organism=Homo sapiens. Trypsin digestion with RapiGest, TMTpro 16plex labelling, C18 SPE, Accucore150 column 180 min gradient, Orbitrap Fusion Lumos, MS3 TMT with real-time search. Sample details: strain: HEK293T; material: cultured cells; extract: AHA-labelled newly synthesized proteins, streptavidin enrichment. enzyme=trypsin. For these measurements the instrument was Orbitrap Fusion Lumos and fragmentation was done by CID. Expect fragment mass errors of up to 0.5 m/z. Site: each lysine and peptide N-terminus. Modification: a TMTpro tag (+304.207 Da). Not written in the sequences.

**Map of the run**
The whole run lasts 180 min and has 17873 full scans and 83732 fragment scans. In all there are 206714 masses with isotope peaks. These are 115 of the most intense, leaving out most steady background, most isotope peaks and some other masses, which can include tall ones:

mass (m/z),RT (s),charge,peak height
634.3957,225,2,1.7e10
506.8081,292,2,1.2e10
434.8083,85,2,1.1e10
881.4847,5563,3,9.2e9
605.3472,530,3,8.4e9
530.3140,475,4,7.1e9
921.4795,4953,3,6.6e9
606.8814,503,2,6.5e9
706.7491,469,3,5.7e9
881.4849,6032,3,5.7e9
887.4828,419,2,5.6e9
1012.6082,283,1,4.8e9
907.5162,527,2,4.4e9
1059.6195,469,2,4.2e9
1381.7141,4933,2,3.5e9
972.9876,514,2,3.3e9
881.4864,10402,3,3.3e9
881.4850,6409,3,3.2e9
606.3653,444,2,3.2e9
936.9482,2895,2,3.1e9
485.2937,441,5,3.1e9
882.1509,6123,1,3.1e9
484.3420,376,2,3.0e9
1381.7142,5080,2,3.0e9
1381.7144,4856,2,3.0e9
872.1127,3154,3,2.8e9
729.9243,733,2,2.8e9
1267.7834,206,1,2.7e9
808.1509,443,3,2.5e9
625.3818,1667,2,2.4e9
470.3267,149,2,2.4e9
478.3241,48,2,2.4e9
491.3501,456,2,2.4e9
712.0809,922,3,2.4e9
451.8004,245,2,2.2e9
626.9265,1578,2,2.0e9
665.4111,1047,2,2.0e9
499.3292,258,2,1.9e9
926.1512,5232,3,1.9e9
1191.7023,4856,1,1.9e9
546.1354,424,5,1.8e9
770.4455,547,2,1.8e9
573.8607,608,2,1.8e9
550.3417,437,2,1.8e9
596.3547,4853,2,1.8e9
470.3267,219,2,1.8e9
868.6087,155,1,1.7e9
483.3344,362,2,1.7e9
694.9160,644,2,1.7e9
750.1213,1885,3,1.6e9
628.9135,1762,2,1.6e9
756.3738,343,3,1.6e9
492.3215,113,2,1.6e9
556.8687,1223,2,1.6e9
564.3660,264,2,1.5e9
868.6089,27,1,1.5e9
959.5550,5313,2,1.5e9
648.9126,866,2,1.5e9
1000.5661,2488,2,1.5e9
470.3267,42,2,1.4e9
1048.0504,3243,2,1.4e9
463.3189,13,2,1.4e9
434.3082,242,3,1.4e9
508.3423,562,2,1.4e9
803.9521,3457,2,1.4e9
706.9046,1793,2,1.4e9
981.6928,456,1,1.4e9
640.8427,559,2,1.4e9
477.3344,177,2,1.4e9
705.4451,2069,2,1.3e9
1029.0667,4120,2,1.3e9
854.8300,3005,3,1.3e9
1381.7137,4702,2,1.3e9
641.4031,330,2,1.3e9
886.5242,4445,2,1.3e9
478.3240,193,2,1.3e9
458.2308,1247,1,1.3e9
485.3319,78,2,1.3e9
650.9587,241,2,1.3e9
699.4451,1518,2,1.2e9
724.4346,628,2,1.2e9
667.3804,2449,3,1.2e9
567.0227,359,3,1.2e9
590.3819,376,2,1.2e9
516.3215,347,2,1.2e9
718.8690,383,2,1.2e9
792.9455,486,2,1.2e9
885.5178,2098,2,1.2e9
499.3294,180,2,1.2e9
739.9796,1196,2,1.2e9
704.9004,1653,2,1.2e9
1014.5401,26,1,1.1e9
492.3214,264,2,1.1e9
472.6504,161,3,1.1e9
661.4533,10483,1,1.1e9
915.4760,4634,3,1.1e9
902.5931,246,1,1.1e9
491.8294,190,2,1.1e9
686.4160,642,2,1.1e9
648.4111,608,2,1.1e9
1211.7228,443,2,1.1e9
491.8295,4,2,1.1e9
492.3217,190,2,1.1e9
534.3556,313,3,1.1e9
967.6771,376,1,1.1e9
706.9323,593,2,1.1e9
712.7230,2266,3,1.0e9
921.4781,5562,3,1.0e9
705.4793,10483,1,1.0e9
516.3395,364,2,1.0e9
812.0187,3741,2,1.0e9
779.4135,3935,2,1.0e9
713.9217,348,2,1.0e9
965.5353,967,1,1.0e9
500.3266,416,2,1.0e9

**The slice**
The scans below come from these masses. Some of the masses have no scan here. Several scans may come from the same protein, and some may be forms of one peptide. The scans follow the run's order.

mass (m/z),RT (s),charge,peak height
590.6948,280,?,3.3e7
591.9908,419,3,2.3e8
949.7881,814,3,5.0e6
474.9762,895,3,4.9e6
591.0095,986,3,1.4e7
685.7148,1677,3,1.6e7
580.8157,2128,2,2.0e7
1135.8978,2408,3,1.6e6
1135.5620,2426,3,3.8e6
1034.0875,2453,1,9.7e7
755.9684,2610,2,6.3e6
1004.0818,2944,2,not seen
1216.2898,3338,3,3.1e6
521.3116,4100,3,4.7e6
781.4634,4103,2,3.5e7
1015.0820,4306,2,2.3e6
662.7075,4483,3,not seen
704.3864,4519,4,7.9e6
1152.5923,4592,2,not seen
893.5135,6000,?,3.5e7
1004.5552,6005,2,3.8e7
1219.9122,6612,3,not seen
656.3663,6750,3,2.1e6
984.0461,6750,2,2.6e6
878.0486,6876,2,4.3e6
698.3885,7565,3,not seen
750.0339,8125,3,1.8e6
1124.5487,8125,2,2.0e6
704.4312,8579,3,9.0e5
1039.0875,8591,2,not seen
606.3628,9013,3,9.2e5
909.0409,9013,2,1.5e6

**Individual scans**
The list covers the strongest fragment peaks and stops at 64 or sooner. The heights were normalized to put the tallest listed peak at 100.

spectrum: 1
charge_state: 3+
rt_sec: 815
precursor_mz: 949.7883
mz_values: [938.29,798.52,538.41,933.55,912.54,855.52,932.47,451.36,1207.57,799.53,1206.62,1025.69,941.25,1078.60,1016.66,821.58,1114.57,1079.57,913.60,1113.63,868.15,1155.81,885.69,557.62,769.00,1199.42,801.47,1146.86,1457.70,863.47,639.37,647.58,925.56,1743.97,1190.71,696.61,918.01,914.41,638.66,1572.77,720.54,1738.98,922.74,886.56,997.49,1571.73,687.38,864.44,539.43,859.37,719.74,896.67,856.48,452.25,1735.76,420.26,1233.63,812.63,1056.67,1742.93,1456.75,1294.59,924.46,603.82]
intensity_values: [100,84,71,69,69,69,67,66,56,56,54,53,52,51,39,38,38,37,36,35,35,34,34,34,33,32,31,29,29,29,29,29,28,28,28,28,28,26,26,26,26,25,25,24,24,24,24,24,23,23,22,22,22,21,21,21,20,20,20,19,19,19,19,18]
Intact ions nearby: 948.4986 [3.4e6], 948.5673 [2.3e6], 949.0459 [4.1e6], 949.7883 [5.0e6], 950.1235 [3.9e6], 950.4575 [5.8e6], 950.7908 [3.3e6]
Peak labels:
451.36  y1 +K
538.41  y2 +S
798.52  y4 +PY
855.52  y5 +G
912.54  y6 +G
1056.67  y8 +GS
1113.63  y9 +G
557.62  y9 2+
696.61  y11 2+ +DY
821.58  y13 2+ +SY
885.69  y14 2+ +Q
1114.57  y18 2+
863.47  b5
1078.60  b7 +SQ
1206.62  b8 +Q
603.82  b8 2+
647.58  b9 2+ +S
1456.75  b10 +Y
1571.73  b11 +D
868.15  b12 2+ +Y
896.67  b13 2+ +G
1025.69  b17 2+
1155.81  b19 2+ +PY
1199.42  b20 2+ +S
687.38  y11-H2O 2+
812.63  y13-H2O 2+
932.47  b6-H2O
1016.66  b17-H2O 2+
452.25  y1 iso1
539.43  y2 iso1
799.53  y4 iso1
856.48  y5 iso1
913.60  y6 iso1
1079.57  b7 iso1
1572.77  b11 iso1
Peptide candidates:
  SIDDQSQQSYDYGGSGGPYSK, secure, 99%
Protein: Protein YIPF5 (YIPF5, Q969M3)

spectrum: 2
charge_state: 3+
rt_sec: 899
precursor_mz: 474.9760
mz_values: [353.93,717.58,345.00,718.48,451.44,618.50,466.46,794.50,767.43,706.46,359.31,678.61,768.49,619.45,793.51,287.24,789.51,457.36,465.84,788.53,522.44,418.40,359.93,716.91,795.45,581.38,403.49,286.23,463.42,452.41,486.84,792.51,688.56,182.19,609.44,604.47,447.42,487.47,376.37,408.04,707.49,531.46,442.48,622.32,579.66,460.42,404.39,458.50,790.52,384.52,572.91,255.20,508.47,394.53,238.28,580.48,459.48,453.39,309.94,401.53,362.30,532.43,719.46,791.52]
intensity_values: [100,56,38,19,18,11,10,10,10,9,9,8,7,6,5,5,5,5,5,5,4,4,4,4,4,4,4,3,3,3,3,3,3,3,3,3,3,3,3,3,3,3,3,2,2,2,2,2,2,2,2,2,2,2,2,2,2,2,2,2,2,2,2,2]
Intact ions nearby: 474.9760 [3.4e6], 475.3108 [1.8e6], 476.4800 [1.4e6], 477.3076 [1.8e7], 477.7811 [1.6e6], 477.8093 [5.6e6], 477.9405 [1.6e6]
Peak labels:
451.44  y1 +K
522.44  y2 +A
609.44  y3 +S
706.46  y4 +P
353.93  y4 2+
403.49  y5 2+ +V
418.40  b1 +I
618.50  b3 +TV
717.58  b4 +V
359.31  b4 2+
486.84  b7 2+ +PSA
345.00  y4-H2O 2+
452.41  y1 iso1
707.49  y4 iso1
718.48  b4 iso1
Peptide candidates:
  ITVVPSAK, secure, 99%
Protein: GTP-binding protein 4 (GTPBP4, Q9BZE4)

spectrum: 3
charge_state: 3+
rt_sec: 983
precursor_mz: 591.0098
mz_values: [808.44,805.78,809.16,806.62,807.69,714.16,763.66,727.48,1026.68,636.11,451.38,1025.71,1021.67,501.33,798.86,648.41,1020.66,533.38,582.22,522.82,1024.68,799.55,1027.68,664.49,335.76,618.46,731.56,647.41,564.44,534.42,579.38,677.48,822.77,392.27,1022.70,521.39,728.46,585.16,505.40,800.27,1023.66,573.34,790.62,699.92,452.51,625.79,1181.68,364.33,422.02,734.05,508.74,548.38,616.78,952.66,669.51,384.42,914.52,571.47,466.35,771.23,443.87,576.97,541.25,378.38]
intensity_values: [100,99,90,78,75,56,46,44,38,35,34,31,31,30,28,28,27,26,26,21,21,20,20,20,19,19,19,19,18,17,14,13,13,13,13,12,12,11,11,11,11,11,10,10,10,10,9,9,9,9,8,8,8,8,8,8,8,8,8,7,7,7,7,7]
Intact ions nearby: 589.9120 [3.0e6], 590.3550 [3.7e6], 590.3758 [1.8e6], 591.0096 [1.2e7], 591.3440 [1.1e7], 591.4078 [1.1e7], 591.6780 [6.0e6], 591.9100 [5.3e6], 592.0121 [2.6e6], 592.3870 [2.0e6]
Peak labels:
501.33  y5
727.48  y7 +PE
364.33  y7 2+
1181.68  y11
466.35  b5 2+
522.82  b6 2+ +I
571.47  b7 2+ +P
636.11  b8 2+ +E
664.49  b9 2+ +G
714.16  b10 2+ +V
763.66  b11 2+ +V
798.86  b12 2+ +A
573.34  b2-NH3
914.52  b5-NH3
585.16  precursor-H2O 3+
728.46  y7 iso1
Peptide candidates:
  ERPPFIPEGVVAR, secure, 99%
Protein: GTP-binding protein 4 (GTPBP4, Q9BZE4)

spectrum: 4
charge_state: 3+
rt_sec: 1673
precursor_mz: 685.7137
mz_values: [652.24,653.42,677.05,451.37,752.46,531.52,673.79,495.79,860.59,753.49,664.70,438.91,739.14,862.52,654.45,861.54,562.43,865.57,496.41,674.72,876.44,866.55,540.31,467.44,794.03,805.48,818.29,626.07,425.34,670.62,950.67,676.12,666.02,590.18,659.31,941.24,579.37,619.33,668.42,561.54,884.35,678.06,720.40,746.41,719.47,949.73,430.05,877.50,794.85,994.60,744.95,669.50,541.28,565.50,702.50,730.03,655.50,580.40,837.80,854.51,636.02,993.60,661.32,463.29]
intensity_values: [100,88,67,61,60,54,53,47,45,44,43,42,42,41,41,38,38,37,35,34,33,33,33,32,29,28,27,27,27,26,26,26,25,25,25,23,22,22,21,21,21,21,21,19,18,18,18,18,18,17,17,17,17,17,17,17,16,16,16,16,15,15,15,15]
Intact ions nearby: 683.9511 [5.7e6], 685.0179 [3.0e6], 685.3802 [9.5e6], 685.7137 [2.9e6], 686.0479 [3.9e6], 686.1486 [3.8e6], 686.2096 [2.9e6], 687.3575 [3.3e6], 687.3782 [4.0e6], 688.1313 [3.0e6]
Peak labels:
425.34  y3 +HLR
540.31  y4 +D
653.42  y5 +I
752.46  y6 +V
865.57  y7 +I
993.60  y8 +Q
561.54  y10 2+ +GA
463.29  b2 +SA
562.43  b3 +V
805.48  b5 +DQ
876.44  b6 +A
495.79  b8 2+ +GG
652.24  b11 2+ +AQI
531.52  b9 2+ or y15 3+
654.45  y5 iso1
877.50  b6 iso1
Peptide candidates:
  SAVDQAGGAQIVIDHLR picked at isotope +1, uncertain, 60%
  SAVDQAGGAQ[+0.9840]IVIDHLR, outside chance, 25%
  something else, outside chance, 15%
Protein: Rap1 GTPase-GDP dissociation stimulator 1 (RAP1GDS1, P52306)

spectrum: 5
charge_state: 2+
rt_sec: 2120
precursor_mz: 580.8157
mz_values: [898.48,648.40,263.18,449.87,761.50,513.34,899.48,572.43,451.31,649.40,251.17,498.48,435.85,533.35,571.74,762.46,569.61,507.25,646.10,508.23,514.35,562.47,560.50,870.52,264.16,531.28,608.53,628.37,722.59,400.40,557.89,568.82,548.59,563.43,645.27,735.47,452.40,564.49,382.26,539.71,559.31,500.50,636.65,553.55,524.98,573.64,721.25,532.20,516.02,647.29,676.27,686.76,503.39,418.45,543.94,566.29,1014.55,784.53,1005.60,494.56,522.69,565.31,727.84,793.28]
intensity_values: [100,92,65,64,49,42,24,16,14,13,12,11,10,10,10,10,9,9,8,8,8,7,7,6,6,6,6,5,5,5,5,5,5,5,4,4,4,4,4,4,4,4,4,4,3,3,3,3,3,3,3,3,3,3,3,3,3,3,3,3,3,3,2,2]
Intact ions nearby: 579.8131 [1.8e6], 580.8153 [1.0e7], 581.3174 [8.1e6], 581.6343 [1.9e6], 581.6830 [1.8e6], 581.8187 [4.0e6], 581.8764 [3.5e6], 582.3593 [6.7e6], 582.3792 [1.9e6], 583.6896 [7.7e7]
Peak labels:
263.18  y2 +PF
513.34  y4 +IH
628.37  y5 +D
418.45  b1 +L
533.35  b2 +D
648.40  b3 +D
761.50  b4 +I
898.48  b5 +H
449.87  b5 2+
498.48  b6 2+ +P
382.26  y3-H2O
870.52  a5
571.74  precursor-H2O 2+
514.35  y4 iso1
649.40  b3 iso1
762.46  b4 iso1
899.48  b5 iso1
Peptide candidates:
  LDDIHPF, secure, 99%
Protein: GTP-binding protein 4 (GTPBP4, Q9BZE4)

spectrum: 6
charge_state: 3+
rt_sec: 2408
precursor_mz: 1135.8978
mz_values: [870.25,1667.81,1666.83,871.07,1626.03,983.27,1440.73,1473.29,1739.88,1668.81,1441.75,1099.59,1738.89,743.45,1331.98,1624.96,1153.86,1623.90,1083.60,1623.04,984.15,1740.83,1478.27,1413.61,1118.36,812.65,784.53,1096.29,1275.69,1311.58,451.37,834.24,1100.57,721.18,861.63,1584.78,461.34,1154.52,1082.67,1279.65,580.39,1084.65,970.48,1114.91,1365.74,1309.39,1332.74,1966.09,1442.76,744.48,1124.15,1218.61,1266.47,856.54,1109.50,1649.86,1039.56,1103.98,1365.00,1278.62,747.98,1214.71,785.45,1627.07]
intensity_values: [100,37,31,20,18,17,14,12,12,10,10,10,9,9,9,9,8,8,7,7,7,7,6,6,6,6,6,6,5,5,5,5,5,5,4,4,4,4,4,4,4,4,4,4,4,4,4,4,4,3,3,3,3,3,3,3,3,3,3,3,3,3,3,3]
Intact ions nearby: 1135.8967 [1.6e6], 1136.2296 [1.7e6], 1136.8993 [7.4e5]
Peak labels:
451.37  y1 +K
580.39  y2 +E
743.45  y3 +Y
856.54  y4 +L
970.48  y5 +N
1099.59  y6 +E
1214.71  y7 +D
1440.73  y9 +PE
1666.83  y11 +PE
1311.58  y19 2+
1473.29  y22 2+ +PPE
461.34  b1 +R
784.53  b4 +PPE
1083.60  b7 +PTT
1624.96  b11
1739.88  b12 +D
870.25  b12 2+
1966.09  b14 +PE
983.27  b14 2+
1218.61  b18 2+
1275.69  b19 2+ +N
1331.98  b20 2+ +L
1413.61  b21 2+ +Y
1478.27  b22 2+ +E
1082.67  y6-NH3
861.63  b12-H2O 2+
1153.86  b17 2+ or y16-NH3 2+
744.48  y3 iso1
1084.65  b7 iso1
1100.57  y6 iso1
1441.75  y9 iso1
1667.81  y11 iso1
1740.83  b12 iso1
Peptide candidates:
  RPPEPTTPWQ[+0.9840]EDPEPEDENLYEK, favoured, 80%
  something else, outside chance, 20%
Protein: NADH dehydrogenase [ubiquinone] 1 beta subcomplex subunit 11, mitochondrial (NDUFB11, Q9NX14), if the peptide is right

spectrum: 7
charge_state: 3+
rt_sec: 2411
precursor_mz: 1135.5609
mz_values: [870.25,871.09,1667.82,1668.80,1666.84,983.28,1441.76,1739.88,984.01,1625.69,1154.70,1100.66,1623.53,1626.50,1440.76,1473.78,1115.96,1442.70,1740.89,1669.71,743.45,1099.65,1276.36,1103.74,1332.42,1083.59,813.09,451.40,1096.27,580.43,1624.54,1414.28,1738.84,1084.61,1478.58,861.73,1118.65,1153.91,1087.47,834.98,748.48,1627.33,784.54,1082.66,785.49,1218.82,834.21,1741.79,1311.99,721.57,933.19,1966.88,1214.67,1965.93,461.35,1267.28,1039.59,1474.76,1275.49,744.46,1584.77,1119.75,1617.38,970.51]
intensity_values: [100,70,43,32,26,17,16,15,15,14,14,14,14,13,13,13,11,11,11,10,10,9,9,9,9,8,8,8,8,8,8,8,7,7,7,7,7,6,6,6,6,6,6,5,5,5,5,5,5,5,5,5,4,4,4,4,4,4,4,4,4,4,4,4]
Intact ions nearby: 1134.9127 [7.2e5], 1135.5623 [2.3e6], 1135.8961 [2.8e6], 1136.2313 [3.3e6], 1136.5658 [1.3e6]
Peak labels:
451.40  y1 +K
580.43  y2 +E
743.45  y3 +Y
970.51  y5 +NL
1099.65  y6 +E
1214.67  y7 +D
1440.76  y9 +PE
1666.84  y11 +PE
834.21  y11 2+
461.35  b1 +R
784.54  b4 +PPE
1083.59  b7 +PTT
1738.84  b12
870.25  b12 2+
983.28  b14 2+ +PE
1096.27  b16 2+ +PE
1082.66  y6-NH3
744.46  y3 iso1
1084.61  b7 iso1
Peptide candidates:
  RPPEPTTPWQEDPEPEDENLYEK, secure, 99%
Protein: NADH dehydrogenase [ubiquinone] 1 beta subcomplex subunit 11, mitochondrial (NDUFB11, Q9NX14)

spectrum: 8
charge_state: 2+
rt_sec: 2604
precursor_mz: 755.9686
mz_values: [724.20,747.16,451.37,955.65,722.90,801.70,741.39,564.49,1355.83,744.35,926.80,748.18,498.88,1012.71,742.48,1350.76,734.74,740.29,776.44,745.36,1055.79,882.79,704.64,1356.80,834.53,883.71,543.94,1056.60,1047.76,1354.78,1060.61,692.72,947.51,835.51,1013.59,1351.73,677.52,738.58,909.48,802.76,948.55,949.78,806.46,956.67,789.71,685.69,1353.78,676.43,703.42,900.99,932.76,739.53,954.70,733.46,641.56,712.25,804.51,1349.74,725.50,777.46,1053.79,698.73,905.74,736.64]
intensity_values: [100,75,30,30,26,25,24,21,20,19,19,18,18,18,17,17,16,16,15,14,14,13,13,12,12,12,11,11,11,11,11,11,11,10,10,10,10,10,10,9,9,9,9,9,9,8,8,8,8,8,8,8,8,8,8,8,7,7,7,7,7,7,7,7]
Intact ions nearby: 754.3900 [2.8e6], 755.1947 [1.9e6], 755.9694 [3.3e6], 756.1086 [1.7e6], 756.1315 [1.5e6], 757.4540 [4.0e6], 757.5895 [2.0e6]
Peak labels:
451.37  y1 +K
564.49  y2 +L
677.52  y3 +I
676.43  b3 +EEL
834.53  b5 +SA
947.51  b6 +I
1060.61  b7 +L
747.16  precursor-H2O 2+
Peptide candidates:
  EELSAILK, secure, 99%
Protein: Chromodomain-helicase-DNA-binding protein 1 (CHD1, O14646)

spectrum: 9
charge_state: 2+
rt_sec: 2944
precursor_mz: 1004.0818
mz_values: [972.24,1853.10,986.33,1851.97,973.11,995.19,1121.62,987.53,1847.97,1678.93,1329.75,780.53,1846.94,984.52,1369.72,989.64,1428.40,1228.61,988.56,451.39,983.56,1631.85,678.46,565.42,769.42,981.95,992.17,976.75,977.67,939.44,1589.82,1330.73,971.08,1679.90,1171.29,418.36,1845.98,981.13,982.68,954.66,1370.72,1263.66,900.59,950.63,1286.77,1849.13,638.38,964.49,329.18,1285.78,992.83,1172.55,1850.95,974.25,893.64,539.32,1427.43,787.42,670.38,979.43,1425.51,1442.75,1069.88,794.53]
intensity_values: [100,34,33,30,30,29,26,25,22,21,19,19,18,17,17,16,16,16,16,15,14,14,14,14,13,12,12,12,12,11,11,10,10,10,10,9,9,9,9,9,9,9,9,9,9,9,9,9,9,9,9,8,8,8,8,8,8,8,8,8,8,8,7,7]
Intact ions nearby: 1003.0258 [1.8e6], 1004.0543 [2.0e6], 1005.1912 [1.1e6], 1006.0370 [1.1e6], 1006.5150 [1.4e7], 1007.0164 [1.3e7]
Peak labels:
451.39  y1 +K
900.59  y6
1228.61  y10
1329.75  y11 +T
1442.75  y12 +I
1589.82  y13 +F
418.36  b1 +L
565.42  b2 +F
678.46  b3 +I
893.64  b6 +TGG
983.56  y7-H2O
984.52  y7-NH3
1263.66  b10-H2O
995.19  precursor-H2O 2+
1330.73  y11 iso1
Peptide candidates:
  LFITGGITSSSTSK, secure, 99%
Protein: Kelch-like protein 15 (KLHL15, Q96M94)

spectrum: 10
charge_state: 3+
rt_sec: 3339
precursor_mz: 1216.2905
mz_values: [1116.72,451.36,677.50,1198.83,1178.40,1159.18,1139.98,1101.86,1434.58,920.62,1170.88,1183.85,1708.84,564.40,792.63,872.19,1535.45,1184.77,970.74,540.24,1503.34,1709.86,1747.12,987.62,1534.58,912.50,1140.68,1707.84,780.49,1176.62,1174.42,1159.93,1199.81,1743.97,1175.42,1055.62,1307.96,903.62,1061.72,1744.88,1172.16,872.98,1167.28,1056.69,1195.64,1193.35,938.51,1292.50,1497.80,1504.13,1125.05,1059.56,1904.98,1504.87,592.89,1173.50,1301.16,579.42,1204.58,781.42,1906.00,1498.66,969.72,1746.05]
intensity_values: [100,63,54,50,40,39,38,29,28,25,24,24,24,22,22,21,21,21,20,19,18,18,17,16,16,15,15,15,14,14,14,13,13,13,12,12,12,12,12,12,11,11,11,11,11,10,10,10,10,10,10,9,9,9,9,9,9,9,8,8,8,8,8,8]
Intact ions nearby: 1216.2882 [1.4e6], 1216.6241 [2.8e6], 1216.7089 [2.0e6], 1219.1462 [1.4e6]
Peak labels: none
Peptide candidates: none found

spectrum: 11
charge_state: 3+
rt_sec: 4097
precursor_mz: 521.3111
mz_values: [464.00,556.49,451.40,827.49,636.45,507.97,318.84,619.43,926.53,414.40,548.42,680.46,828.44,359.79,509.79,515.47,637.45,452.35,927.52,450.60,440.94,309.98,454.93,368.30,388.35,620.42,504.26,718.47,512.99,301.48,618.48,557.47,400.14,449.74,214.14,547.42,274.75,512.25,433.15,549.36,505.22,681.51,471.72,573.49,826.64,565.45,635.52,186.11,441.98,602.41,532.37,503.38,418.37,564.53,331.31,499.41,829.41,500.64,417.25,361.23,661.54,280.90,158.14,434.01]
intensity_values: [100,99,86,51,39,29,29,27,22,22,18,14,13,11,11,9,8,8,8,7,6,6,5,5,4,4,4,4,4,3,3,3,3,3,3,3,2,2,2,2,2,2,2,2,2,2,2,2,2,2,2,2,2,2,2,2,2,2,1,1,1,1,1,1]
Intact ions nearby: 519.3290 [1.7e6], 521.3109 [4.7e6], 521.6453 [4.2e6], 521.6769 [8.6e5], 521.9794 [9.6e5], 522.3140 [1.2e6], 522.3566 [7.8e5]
Peak labels:
451.40  y1 +K
636.45  y3 +NA
318.84  y3 2+
368.30  y4 2+ +V
418.37  b1 +L
565.45  b2 +F
680.46  b3 +D
827.49  b4 +F
414.40  b4 2+
926.53  b5 +V
464.00  b5 2+
556.49  b7 2+ +NA
618.48  y3-H2O
619.43  y3-NH3
718.47  y4-NH3
454.93  b5-H2O 2+
515.47  precursor-H2O 3+
452.35  y1 iso1
620.42  y3-NH3 iso1
637.45  y3 iso1
681.51  b3 iso1
828.44  b4 iso1
927.52  b5 iso1
Peptide candidates:
  LFDFVNAK, probable, 90%
  QNAPWPLK, outside chance, 5%

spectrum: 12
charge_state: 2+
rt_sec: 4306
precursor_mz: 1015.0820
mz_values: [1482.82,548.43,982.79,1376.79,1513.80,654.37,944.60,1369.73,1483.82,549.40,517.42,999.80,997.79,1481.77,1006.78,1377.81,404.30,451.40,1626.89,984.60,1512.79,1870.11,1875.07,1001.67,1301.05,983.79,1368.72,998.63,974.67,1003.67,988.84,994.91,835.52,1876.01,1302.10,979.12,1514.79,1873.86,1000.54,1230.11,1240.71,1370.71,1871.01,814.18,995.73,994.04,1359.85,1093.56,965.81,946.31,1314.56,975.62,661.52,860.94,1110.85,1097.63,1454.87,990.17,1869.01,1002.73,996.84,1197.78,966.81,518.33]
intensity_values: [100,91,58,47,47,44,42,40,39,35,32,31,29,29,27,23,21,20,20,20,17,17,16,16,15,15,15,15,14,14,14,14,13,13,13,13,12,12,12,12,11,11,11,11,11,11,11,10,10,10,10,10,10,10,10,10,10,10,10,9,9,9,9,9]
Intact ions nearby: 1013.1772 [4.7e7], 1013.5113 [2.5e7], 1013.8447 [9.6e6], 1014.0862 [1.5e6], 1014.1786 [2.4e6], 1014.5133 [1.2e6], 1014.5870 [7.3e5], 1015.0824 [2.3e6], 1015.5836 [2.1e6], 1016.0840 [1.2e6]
Peak labels:
451.40  y1 +K
548.43  y2 +P
661.52  y3 +I
1512.79  y10
404.30  b1 +V
517.42  b2 +L
1368.72  b9
1481.77  b10 +I
518.33  b2 iso1
549.40  y2 iso1
Peptide candidates:
  VLPSNYNFEIPK, probable, 90%
Protein: 2-(3-amino-3-carboxypropyl)histidine synthase subunit 1 (DPH1, Q9BZG8)

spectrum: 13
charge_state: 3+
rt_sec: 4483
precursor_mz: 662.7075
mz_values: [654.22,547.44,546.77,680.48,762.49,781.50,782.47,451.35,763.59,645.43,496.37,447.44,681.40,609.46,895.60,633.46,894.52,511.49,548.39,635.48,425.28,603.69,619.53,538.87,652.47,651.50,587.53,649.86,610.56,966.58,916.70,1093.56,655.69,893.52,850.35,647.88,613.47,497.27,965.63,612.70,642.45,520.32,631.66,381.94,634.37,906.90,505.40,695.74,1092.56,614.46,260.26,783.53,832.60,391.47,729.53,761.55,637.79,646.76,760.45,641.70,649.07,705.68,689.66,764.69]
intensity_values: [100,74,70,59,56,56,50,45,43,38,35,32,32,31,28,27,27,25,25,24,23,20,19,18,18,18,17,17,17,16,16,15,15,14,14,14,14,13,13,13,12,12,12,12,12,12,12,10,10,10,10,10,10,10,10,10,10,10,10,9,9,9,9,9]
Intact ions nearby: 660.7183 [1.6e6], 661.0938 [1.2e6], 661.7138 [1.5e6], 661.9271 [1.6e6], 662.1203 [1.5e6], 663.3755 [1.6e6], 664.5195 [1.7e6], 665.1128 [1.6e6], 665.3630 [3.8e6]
Peak labels:
425.28  y3 +HLR
496.37  y4 +A
609.46  y5 +L
680.48  y6 +A
391.47  y7 2+ +T
894.52  y8 +I
965.63  y9 +A
547.44  y10 2+ +Q
520.32  b2 +NT
633.46  b3 +I
762.49  b4 +E
893.52  b5 +M
1092.56  b7 +QA
546.77  b7 2+
654.22  b9 2+ +IT
689.66  b10 2+ +A
850.35  b13 2+ +LAH
906.90  b14 2+ +L
447.44  b5 2+ or y8 2+
781.50  y7 or b12 2+
497.27  y4 iso1
634.37  b3 iso1
681.40  y6 iso1
Peptide candidates:
  NTIEMQAITALAHLR, secure, 99%
Protein: GTP-binding protein 4 (GTPBP4, Q9BZE4)

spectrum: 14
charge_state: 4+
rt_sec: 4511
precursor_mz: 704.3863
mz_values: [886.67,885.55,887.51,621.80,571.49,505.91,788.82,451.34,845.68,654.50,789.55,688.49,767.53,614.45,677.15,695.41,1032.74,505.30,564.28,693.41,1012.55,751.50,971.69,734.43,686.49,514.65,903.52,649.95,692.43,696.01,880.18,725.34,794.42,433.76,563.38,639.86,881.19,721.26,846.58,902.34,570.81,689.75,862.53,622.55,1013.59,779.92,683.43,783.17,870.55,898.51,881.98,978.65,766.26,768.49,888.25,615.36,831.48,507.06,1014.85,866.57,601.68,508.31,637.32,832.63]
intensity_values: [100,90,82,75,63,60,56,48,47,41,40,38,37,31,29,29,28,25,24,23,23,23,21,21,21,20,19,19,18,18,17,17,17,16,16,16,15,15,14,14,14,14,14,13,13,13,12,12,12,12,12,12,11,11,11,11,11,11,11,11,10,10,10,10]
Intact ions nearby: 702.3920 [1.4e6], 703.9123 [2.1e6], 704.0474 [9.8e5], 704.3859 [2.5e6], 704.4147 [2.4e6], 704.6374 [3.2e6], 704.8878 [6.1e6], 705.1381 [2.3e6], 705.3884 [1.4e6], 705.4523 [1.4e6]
Peak labels:
451.34  y1 +K
614.45  y2 +Y
751.50  y3 +H
866.57  y4 +D
845.68  y8 2+
902.34  y9 2+ +I
654.50  b3 +YAD
767.53  b4 +L
898.51  b5 +M
1012.55  b6 +N
563.38  b7 2+ +I
1032.74  b12 2+
870.55  a5
734.43  y3-NH3 or b13 3+
788.82  y7 2+ or b14 3+
615.36  y2 iso1
768.49  b4 iso1
1013.59  b6 iso1
Peptide candidates:
  YADLMNILYDKDHYK, secure, 99%
Protein: GTP-binding protein 4 (GTPBP4, Q9BZE4)

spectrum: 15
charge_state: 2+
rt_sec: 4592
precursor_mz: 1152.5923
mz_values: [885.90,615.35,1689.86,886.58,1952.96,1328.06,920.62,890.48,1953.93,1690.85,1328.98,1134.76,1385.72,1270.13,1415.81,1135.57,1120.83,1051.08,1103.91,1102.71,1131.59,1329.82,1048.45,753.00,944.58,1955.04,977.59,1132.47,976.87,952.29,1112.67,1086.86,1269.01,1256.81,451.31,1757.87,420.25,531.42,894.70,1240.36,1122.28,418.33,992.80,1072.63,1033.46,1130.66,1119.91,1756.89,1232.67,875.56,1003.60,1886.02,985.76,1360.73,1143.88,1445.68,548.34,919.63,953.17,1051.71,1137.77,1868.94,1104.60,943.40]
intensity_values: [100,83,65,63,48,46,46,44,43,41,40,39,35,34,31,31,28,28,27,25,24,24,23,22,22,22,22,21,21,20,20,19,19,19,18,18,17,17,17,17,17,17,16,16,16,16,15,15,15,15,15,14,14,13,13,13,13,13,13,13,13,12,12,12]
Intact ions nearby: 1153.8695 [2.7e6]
Peak labels:
615.35  y5
1048.45  y9
1232.67  y11 +AI
1360.73  y12 +Q
1756.89  y16
420.25  b1 +D
548.34  b2 +Q
944.58  b6
1072.63  b7 +Q
1256.81  b9 +AI
1689.86  b13
531.42  b2-NH3
1385.72  b10-H2O
1690.85  b13 iso1
1757.87  y16 iso1
Peptide candidates:
  DQPSLVQAIFNGDPDEVR, probable, 90%
Protein: Serine/threonine-protein phosphatase 6 regulatory ankyrin repeat subunit A (ANKRD28, O15084)

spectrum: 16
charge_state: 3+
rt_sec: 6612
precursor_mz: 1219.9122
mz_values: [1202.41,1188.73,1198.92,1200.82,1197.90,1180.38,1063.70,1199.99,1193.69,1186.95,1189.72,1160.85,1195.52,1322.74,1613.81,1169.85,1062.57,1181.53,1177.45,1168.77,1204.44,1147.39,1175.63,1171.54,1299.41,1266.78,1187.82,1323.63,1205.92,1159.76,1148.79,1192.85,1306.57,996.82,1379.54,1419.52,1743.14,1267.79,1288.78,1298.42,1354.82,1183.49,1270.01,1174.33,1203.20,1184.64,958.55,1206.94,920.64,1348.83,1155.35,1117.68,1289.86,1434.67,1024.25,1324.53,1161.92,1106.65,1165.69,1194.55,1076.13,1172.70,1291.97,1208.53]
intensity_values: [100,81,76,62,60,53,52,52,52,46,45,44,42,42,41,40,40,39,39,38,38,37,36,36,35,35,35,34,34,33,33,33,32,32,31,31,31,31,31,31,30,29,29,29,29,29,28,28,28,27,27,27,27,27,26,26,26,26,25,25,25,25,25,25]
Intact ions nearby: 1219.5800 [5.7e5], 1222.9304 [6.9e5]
Peak labels:
1266.78  y11
1379.54  y12 +L
996.82  y18 2+
1298.42  y23 2+
1062.57  b6
1322.74  b8 +PY
1024.25  b14 2+
1267.79  y11 iso1
1323.63  b8 iso1
Peptide candidates:
  DISWQQPYPMDFYAGSSLGPWTVNHGQDR picked at isotope +1, outside chance, 20%
  DISWQQPYPMDFYAGSSLGPWTVN[+0.9840]HGQDR, outside chance, 10%
  DISWQQPYPMDFYAGSSLGPWTVNHGQ[+0.9840]DR, outside chance, 5%
  something else, favoured, 65%
Protein: 2-(3-amino-3-carboxypropyl)histidine synthase subunit 1 (DPH1, Q9BZG8), if the peptide is right

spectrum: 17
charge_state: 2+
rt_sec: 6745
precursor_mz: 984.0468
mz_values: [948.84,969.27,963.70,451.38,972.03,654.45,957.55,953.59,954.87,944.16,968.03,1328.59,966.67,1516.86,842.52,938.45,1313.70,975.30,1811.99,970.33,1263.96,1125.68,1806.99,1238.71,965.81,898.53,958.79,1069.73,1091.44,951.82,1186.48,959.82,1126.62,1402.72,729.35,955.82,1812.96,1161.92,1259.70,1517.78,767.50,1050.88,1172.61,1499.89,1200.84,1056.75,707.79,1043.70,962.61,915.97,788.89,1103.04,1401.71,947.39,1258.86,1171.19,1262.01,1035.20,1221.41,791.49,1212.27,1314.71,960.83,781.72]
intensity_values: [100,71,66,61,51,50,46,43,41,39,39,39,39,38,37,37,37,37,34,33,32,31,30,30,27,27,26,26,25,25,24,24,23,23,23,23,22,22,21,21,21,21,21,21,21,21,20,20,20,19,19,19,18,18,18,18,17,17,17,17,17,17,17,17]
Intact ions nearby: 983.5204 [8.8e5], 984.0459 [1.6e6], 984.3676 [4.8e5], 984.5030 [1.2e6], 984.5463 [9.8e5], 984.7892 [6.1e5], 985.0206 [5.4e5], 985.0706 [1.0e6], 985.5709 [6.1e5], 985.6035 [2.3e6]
Relative to scan 14, the neutral mass is about 847.44 Da lighter. Recurring here: that scan's b3, b4, b5 and y1.
Peak labels:
451.38  y1 +K
729.35  y3 +YD
842.52  y4 +L
1069.73  y6 +NI
1200.84  y7 +M
1313.70  y8 +L
1499.89  y10 +AD
654.45  b3 +YAD
767.50  b4 +L
898.53  b5 +M
1125.68  b7 +NI
1238.71  b8 +L
1401.71  b9 +Y
1516.86  b10 +D
975.30  precursor-H2O 2+
1126.62  b7 iso1
1314.71  y8 iso1
1517.78  b10 iso1
Peptide candidates:
  YADLMNILYDK, secure, 99%
Protein: GTP-binding protein 4 (GTPBP4, Q9BZE4)

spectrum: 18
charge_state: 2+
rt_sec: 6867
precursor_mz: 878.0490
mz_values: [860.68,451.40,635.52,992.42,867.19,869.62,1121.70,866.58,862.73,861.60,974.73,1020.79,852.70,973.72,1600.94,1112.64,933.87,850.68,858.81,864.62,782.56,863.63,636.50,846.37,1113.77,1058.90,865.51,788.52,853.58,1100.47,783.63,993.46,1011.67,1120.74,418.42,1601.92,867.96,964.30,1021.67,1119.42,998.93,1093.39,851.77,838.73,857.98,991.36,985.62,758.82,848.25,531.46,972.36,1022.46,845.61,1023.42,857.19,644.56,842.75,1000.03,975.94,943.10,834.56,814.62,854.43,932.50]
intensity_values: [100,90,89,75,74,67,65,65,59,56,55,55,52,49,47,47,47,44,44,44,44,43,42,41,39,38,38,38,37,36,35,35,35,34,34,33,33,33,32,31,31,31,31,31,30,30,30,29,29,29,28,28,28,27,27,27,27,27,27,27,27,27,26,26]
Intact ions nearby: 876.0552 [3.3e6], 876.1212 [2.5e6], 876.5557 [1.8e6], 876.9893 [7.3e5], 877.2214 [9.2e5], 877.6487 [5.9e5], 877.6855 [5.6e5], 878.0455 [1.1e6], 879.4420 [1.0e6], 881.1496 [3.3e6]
Peak labels:
451.40  y1 +K
635.52  y3 +PS
782.56  y4 +F
418.42  b1 +L
531.46  b2 +L
644.56  b3 +L
860.68  b5 +SE
973.72  b6 +I
1120.74  b7 +F
842.75  b5-H2O
636.50  y3 iso1
861.60  b5 iso1
Peptide candidates:
  LLLSEIFPSK, secure, 99%
Protein: 2-(3-amino-3-carboxypropyl)histidine synthase subunit 1 (DPH1, Q9BZG8)

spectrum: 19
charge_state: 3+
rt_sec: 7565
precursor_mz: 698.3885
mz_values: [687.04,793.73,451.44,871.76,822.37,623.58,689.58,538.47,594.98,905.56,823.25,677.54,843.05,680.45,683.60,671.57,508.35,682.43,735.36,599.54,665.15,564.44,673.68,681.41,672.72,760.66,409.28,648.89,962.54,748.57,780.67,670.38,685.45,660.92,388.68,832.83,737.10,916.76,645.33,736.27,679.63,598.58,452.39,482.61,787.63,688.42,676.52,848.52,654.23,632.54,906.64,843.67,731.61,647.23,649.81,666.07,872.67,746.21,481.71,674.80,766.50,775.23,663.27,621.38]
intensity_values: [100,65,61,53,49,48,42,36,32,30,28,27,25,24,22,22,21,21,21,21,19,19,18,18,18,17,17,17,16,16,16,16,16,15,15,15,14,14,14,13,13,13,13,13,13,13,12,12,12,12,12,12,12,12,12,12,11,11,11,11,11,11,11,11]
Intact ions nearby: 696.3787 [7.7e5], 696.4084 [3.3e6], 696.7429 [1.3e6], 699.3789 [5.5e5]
Peak labels:
409.28  y3 +M[+15.9949]SR
508.35  y4 +V
621.38  y5 +L
735.36  y6 +N
848.52  y7 +L
905.56  y8 +G
766.50  y14 2+
677.54  b4
962.54  b7 +VAD
538.47  b8 2+ +L
594.98  b9 2+ +I
623.58  b10 2+ +G
737.10  b12 2+ +LN
793.73  b13 2+ +L
843.05  b14 2+ +V
916.76  b15 2+ +M[+15.9949]
906.64  y8 iso1
Peptide candidates:
  ASVDVADLIGLNLVM[+15.9949]SR, probable, 90%
Protein: BOS complex subunit TMEM147 (TMEM147, Q9BVK8)

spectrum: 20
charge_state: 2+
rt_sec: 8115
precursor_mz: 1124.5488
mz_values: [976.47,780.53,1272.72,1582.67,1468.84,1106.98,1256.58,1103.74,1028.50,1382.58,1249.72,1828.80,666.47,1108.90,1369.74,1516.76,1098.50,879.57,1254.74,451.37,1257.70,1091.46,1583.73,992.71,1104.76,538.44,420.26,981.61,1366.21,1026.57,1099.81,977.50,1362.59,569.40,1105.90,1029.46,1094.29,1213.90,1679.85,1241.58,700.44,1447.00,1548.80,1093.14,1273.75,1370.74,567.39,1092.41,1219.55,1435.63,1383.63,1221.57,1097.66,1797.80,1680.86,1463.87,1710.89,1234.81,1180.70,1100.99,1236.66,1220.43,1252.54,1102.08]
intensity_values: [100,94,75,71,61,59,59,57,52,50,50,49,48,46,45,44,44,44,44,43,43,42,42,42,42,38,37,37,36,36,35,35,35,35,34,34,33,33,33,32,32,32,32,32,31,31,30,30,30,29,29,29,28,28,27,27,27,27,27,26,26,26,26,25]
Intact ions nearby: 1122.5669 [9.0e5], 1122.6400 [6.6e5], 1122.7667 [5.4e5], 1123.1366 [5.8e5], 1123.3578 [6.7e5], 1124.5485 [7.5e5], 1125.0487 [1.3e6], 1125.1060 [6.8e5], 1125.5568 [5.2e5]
Peak labels:
700.44  y5
976.47  y7 +FE
1091.46  y8 +D
1219.55  y9 +Q
1382.58  y10 +Y
1582.67  y12 +SL
1828.80  y14 +FV
420.26  b1 +D
567.39  b2 +F
666.47  b3 +V
1272.72  b8
1548.80  b10 +FE
977.50  y7 iso1
1092.41  y8 iso1
1220.43  y9 iso1
1273.75  b8 iso1
1383.63  y10 iso1
1583.73  y12 iso1
Peptide candidates:
  DFVSLYQDFENFYTR, secure, 99%
Protein: Serine palmitoyltransferase 2 (SPTLC2, O15270)

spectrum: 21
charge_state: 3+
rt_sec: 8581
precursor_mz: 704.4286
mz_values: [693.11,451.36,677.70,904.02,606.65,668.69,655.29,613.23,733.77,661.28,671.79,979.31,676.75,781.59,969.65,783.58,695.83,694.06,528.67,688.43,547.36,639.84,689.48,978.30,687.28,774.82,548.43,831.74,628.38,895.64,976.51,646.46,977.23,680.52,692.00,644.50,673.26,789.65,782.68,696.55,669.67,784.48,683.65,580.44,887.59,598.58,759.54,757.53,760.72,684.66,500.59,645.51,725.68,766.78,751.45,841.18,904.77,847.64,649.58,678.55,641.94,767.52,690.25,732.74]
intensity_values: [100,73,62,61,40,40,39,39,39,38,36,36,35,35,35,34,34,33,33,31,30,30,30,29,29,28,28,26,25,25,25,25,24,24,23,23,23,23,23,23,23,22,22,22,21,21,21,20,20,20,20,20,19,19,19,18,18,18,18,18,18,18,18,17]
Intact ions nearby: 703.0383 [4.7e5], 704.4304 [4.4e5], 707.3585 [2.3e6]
Peak labels:
547.36  y4
646.46  y5 +V
759.54  y6 +L
644.50  b3 +LII
757.53  b4 +L
676.75  b11 2+
733.77  b12 2+ +L
904.02  b15 2+ +VQI
628.38  y5-H2O
528.67  y9 2+ or b8 2+
Peptide candidates:
  LIILANGGPQALVQIMR, probable, 90%
Protein: Junction plakoglobin (JUP, P14923)

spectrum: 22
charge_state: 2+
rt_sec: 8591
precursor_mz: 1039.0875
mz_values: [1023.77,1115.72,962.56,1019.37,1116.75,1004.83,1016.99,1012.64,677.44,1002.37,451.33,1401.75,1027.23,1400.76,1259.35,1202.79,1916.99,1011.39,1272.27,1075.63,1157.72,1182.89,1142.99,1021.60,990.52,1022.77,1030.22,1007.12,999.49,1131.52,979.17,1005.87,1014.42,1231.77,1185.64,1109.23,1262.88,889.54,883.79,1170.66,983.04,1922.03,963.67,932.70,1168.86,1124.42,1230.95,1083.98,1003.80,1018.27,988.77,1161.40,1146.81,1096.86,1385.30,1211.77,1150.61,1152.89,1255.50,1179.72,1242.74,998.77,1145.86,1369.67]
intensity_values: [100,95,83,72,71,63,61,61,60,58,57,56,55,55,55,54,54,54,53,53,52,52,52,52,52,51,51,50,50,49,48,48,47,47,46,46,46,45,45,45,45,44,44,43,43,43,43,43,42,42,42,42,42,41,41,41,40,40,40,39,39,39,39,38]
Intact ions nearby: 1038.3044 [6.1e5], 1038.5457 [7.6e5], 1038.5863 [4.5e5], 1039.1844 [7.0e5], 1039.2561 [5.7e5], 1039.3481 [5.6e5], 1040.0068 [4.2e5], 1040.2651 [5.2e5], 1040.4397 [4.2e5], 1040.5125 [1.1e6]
Relative to scan 19, this peptide measures about 15.98 Da lighter. Shared peaks include that scan's b4 and b7. Shifted by that mass: scan 19's y8 to 889.54.
Peak labels:
889.54  y8
1115.72  y10 +LI
1400.76  y13 +VAD
677.44  b4
962.56  b7 +VAD
1075.63  b8 +L
1170.66  b9-H2O
1030.22  precursor-H2O 2+
963.67  b7 iso1
1116.75  y10 iso1
1401.75  y13 iso1
Peptide candidates:
  ASVDVADLIGLNLVMSR, probable, 90%
Protein: BOS complex subunit TMEM147 (TMEM147, Q9BVK8)

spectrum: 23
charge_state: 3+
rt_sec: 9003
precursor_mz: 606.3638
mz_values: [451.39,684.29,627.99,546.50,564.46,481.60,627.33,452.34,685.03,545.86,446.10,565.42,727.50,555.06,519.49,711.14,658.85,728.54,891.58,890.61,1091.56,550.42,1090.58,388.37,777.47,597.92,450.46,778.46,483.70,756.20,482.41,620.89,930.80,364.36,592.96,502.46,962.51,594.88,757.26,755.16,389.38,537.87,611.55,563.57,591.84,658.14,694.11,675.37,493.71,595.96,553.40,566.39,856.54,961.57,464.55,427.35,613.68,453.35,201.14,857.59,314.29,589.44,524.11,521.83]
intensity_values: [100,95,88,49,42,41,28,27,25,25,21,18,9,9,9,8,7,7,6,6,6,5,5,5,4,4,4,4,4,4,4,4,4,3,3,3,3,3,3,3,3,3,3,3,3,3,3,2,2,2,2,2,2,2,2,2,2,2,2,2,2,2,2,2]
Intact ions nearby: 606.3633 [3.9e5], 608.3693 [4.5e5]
Peak labels:
451.39  y1 +K
564.46  y2 +L
727.50  y3 +Y
856.54  y4 +E
464.55  y5 2+ +A
777.47  b4
890.61  b5 +L
446.10  b5 2+
961.57  b6 +A
481.60  b6 2+
1090.58  b7 +E
545.86  b7 2+
627.33  b8 2+ +Y
684.29  b9 2+ +L
452.34  y1 iso1
565.42  y2 iso1
Peptide candidates:
  MLDILAEYLK, secure, 99%
Protein: Chromodomain-helicase-DNA-binding protein 1 (CHD1, O14646)

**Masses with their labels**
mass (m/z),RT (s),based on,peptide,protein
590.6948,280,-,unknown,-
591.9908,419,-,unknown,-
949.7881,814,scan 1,SIDDQSQQSYDYGGSGGPYSK,YIPF5
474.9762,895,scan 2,ITVVPSAK,GTPBP4
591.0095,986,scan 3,ERPPFIPEGVVAR,GTPBP4
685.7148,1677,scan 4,SAVDQAGGAQIVIDHLR picked at isotope +1 (uncertain),RAP1GDS1
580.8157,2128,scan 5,LDDIHPF,GTPBP4
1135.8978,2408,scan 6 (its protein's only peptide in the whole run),RPPEPTTPWQ[+0.9840]EDPEPEDENLYEK (uncertain),"NDUFB11, if the peptide is right (rests on one peptide)"
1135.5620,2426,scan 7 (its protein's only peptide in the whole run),RPPEPTTPWQEDPEPEDENLYEK,NDUFB11 (rests on one peptide)
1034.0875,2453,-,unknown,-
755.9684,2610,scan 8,EELSAILK,CHD1
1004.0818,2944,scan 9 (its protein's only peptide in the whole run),LFITGGITSSSTSK,KLHL15 (rests on one peptide)
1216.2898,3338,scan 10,unknown,-
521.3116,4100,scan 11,LFDFVNAK,-
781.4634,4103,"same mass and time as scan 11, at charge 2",LFDFVNAK,-
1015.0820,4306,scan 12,VLPSNYNFEIPK,DPH1
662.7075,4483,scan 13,NTIEMQAITALAHLR,GTPBP4
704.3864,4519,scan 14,YADLMNILYDKDHYK,GTPBP4
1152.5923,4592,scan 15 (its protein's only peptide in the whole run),DQPSLVQAIFNGDPDEVR,ANKRD28 (rests on one peptide)
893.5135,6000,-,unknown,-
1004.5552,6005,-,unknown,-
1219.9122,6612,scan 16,DISWQQPYPMDFYAGSSLGPWTVNHGQDR picked at isotope +1 (only a guess),"DPH1, if the peptide is right"
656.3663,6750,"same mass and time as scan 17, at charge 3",YADLMNILYDK,GTPBP4
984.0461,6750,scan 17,YADLMNILYDK,GTPBP4
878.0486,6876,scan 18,LLLSEIFPSK,DPH1
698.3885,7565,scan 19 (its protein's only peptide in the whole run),ASVDVADLIGLNLVM[+15.9949]SR,TMEM147 (rests on one peptide)
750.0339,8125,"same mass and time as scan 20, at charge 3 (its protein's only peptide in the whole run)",DFVSLYQDFENFYTR,SPTLC2 (rests on one peptide)
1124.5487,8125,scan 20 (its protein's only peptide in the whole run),DFVSLYQDFENFYTR,SPTLC2 (rests on one peptide)
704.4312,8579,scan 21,LIILANGGPQALVQIMR,JUP
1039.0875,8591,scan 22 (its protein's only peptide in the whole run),ASVDVADLIGLNLVMSR,TMEM147 (rests on one peptide)
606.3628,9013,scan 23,MLDILAEYLK,CHD1
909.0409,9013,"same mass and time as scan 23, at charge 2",MLDILAEYLK,CHD1

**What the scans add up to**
- Scans 2, 3, 5, 13, 14 and 17: 6 peptides of GTP-binding protein 4 (GTPBP4, Q9BZE4). These scans cover residues 9-16, 72-93, 234-248 and 372-384 of its 634 residues.
- Scans 8 and 23: 2 peptides of Chromodomain-helicase-DNA-binding protein 1 (CHD1, O14646). These scans cover residues 816-825 and 963-970 of its 1710 residues.
- Scans 12 and 18: 2 peptides of 2-(3-amino-3-carboxypropyl)histidine synthase subunit 1 (DPH1, Q9BZG8). These scans cover residues 48-59 and 318-327 of its 438 residues. Scan 16 may belong here too.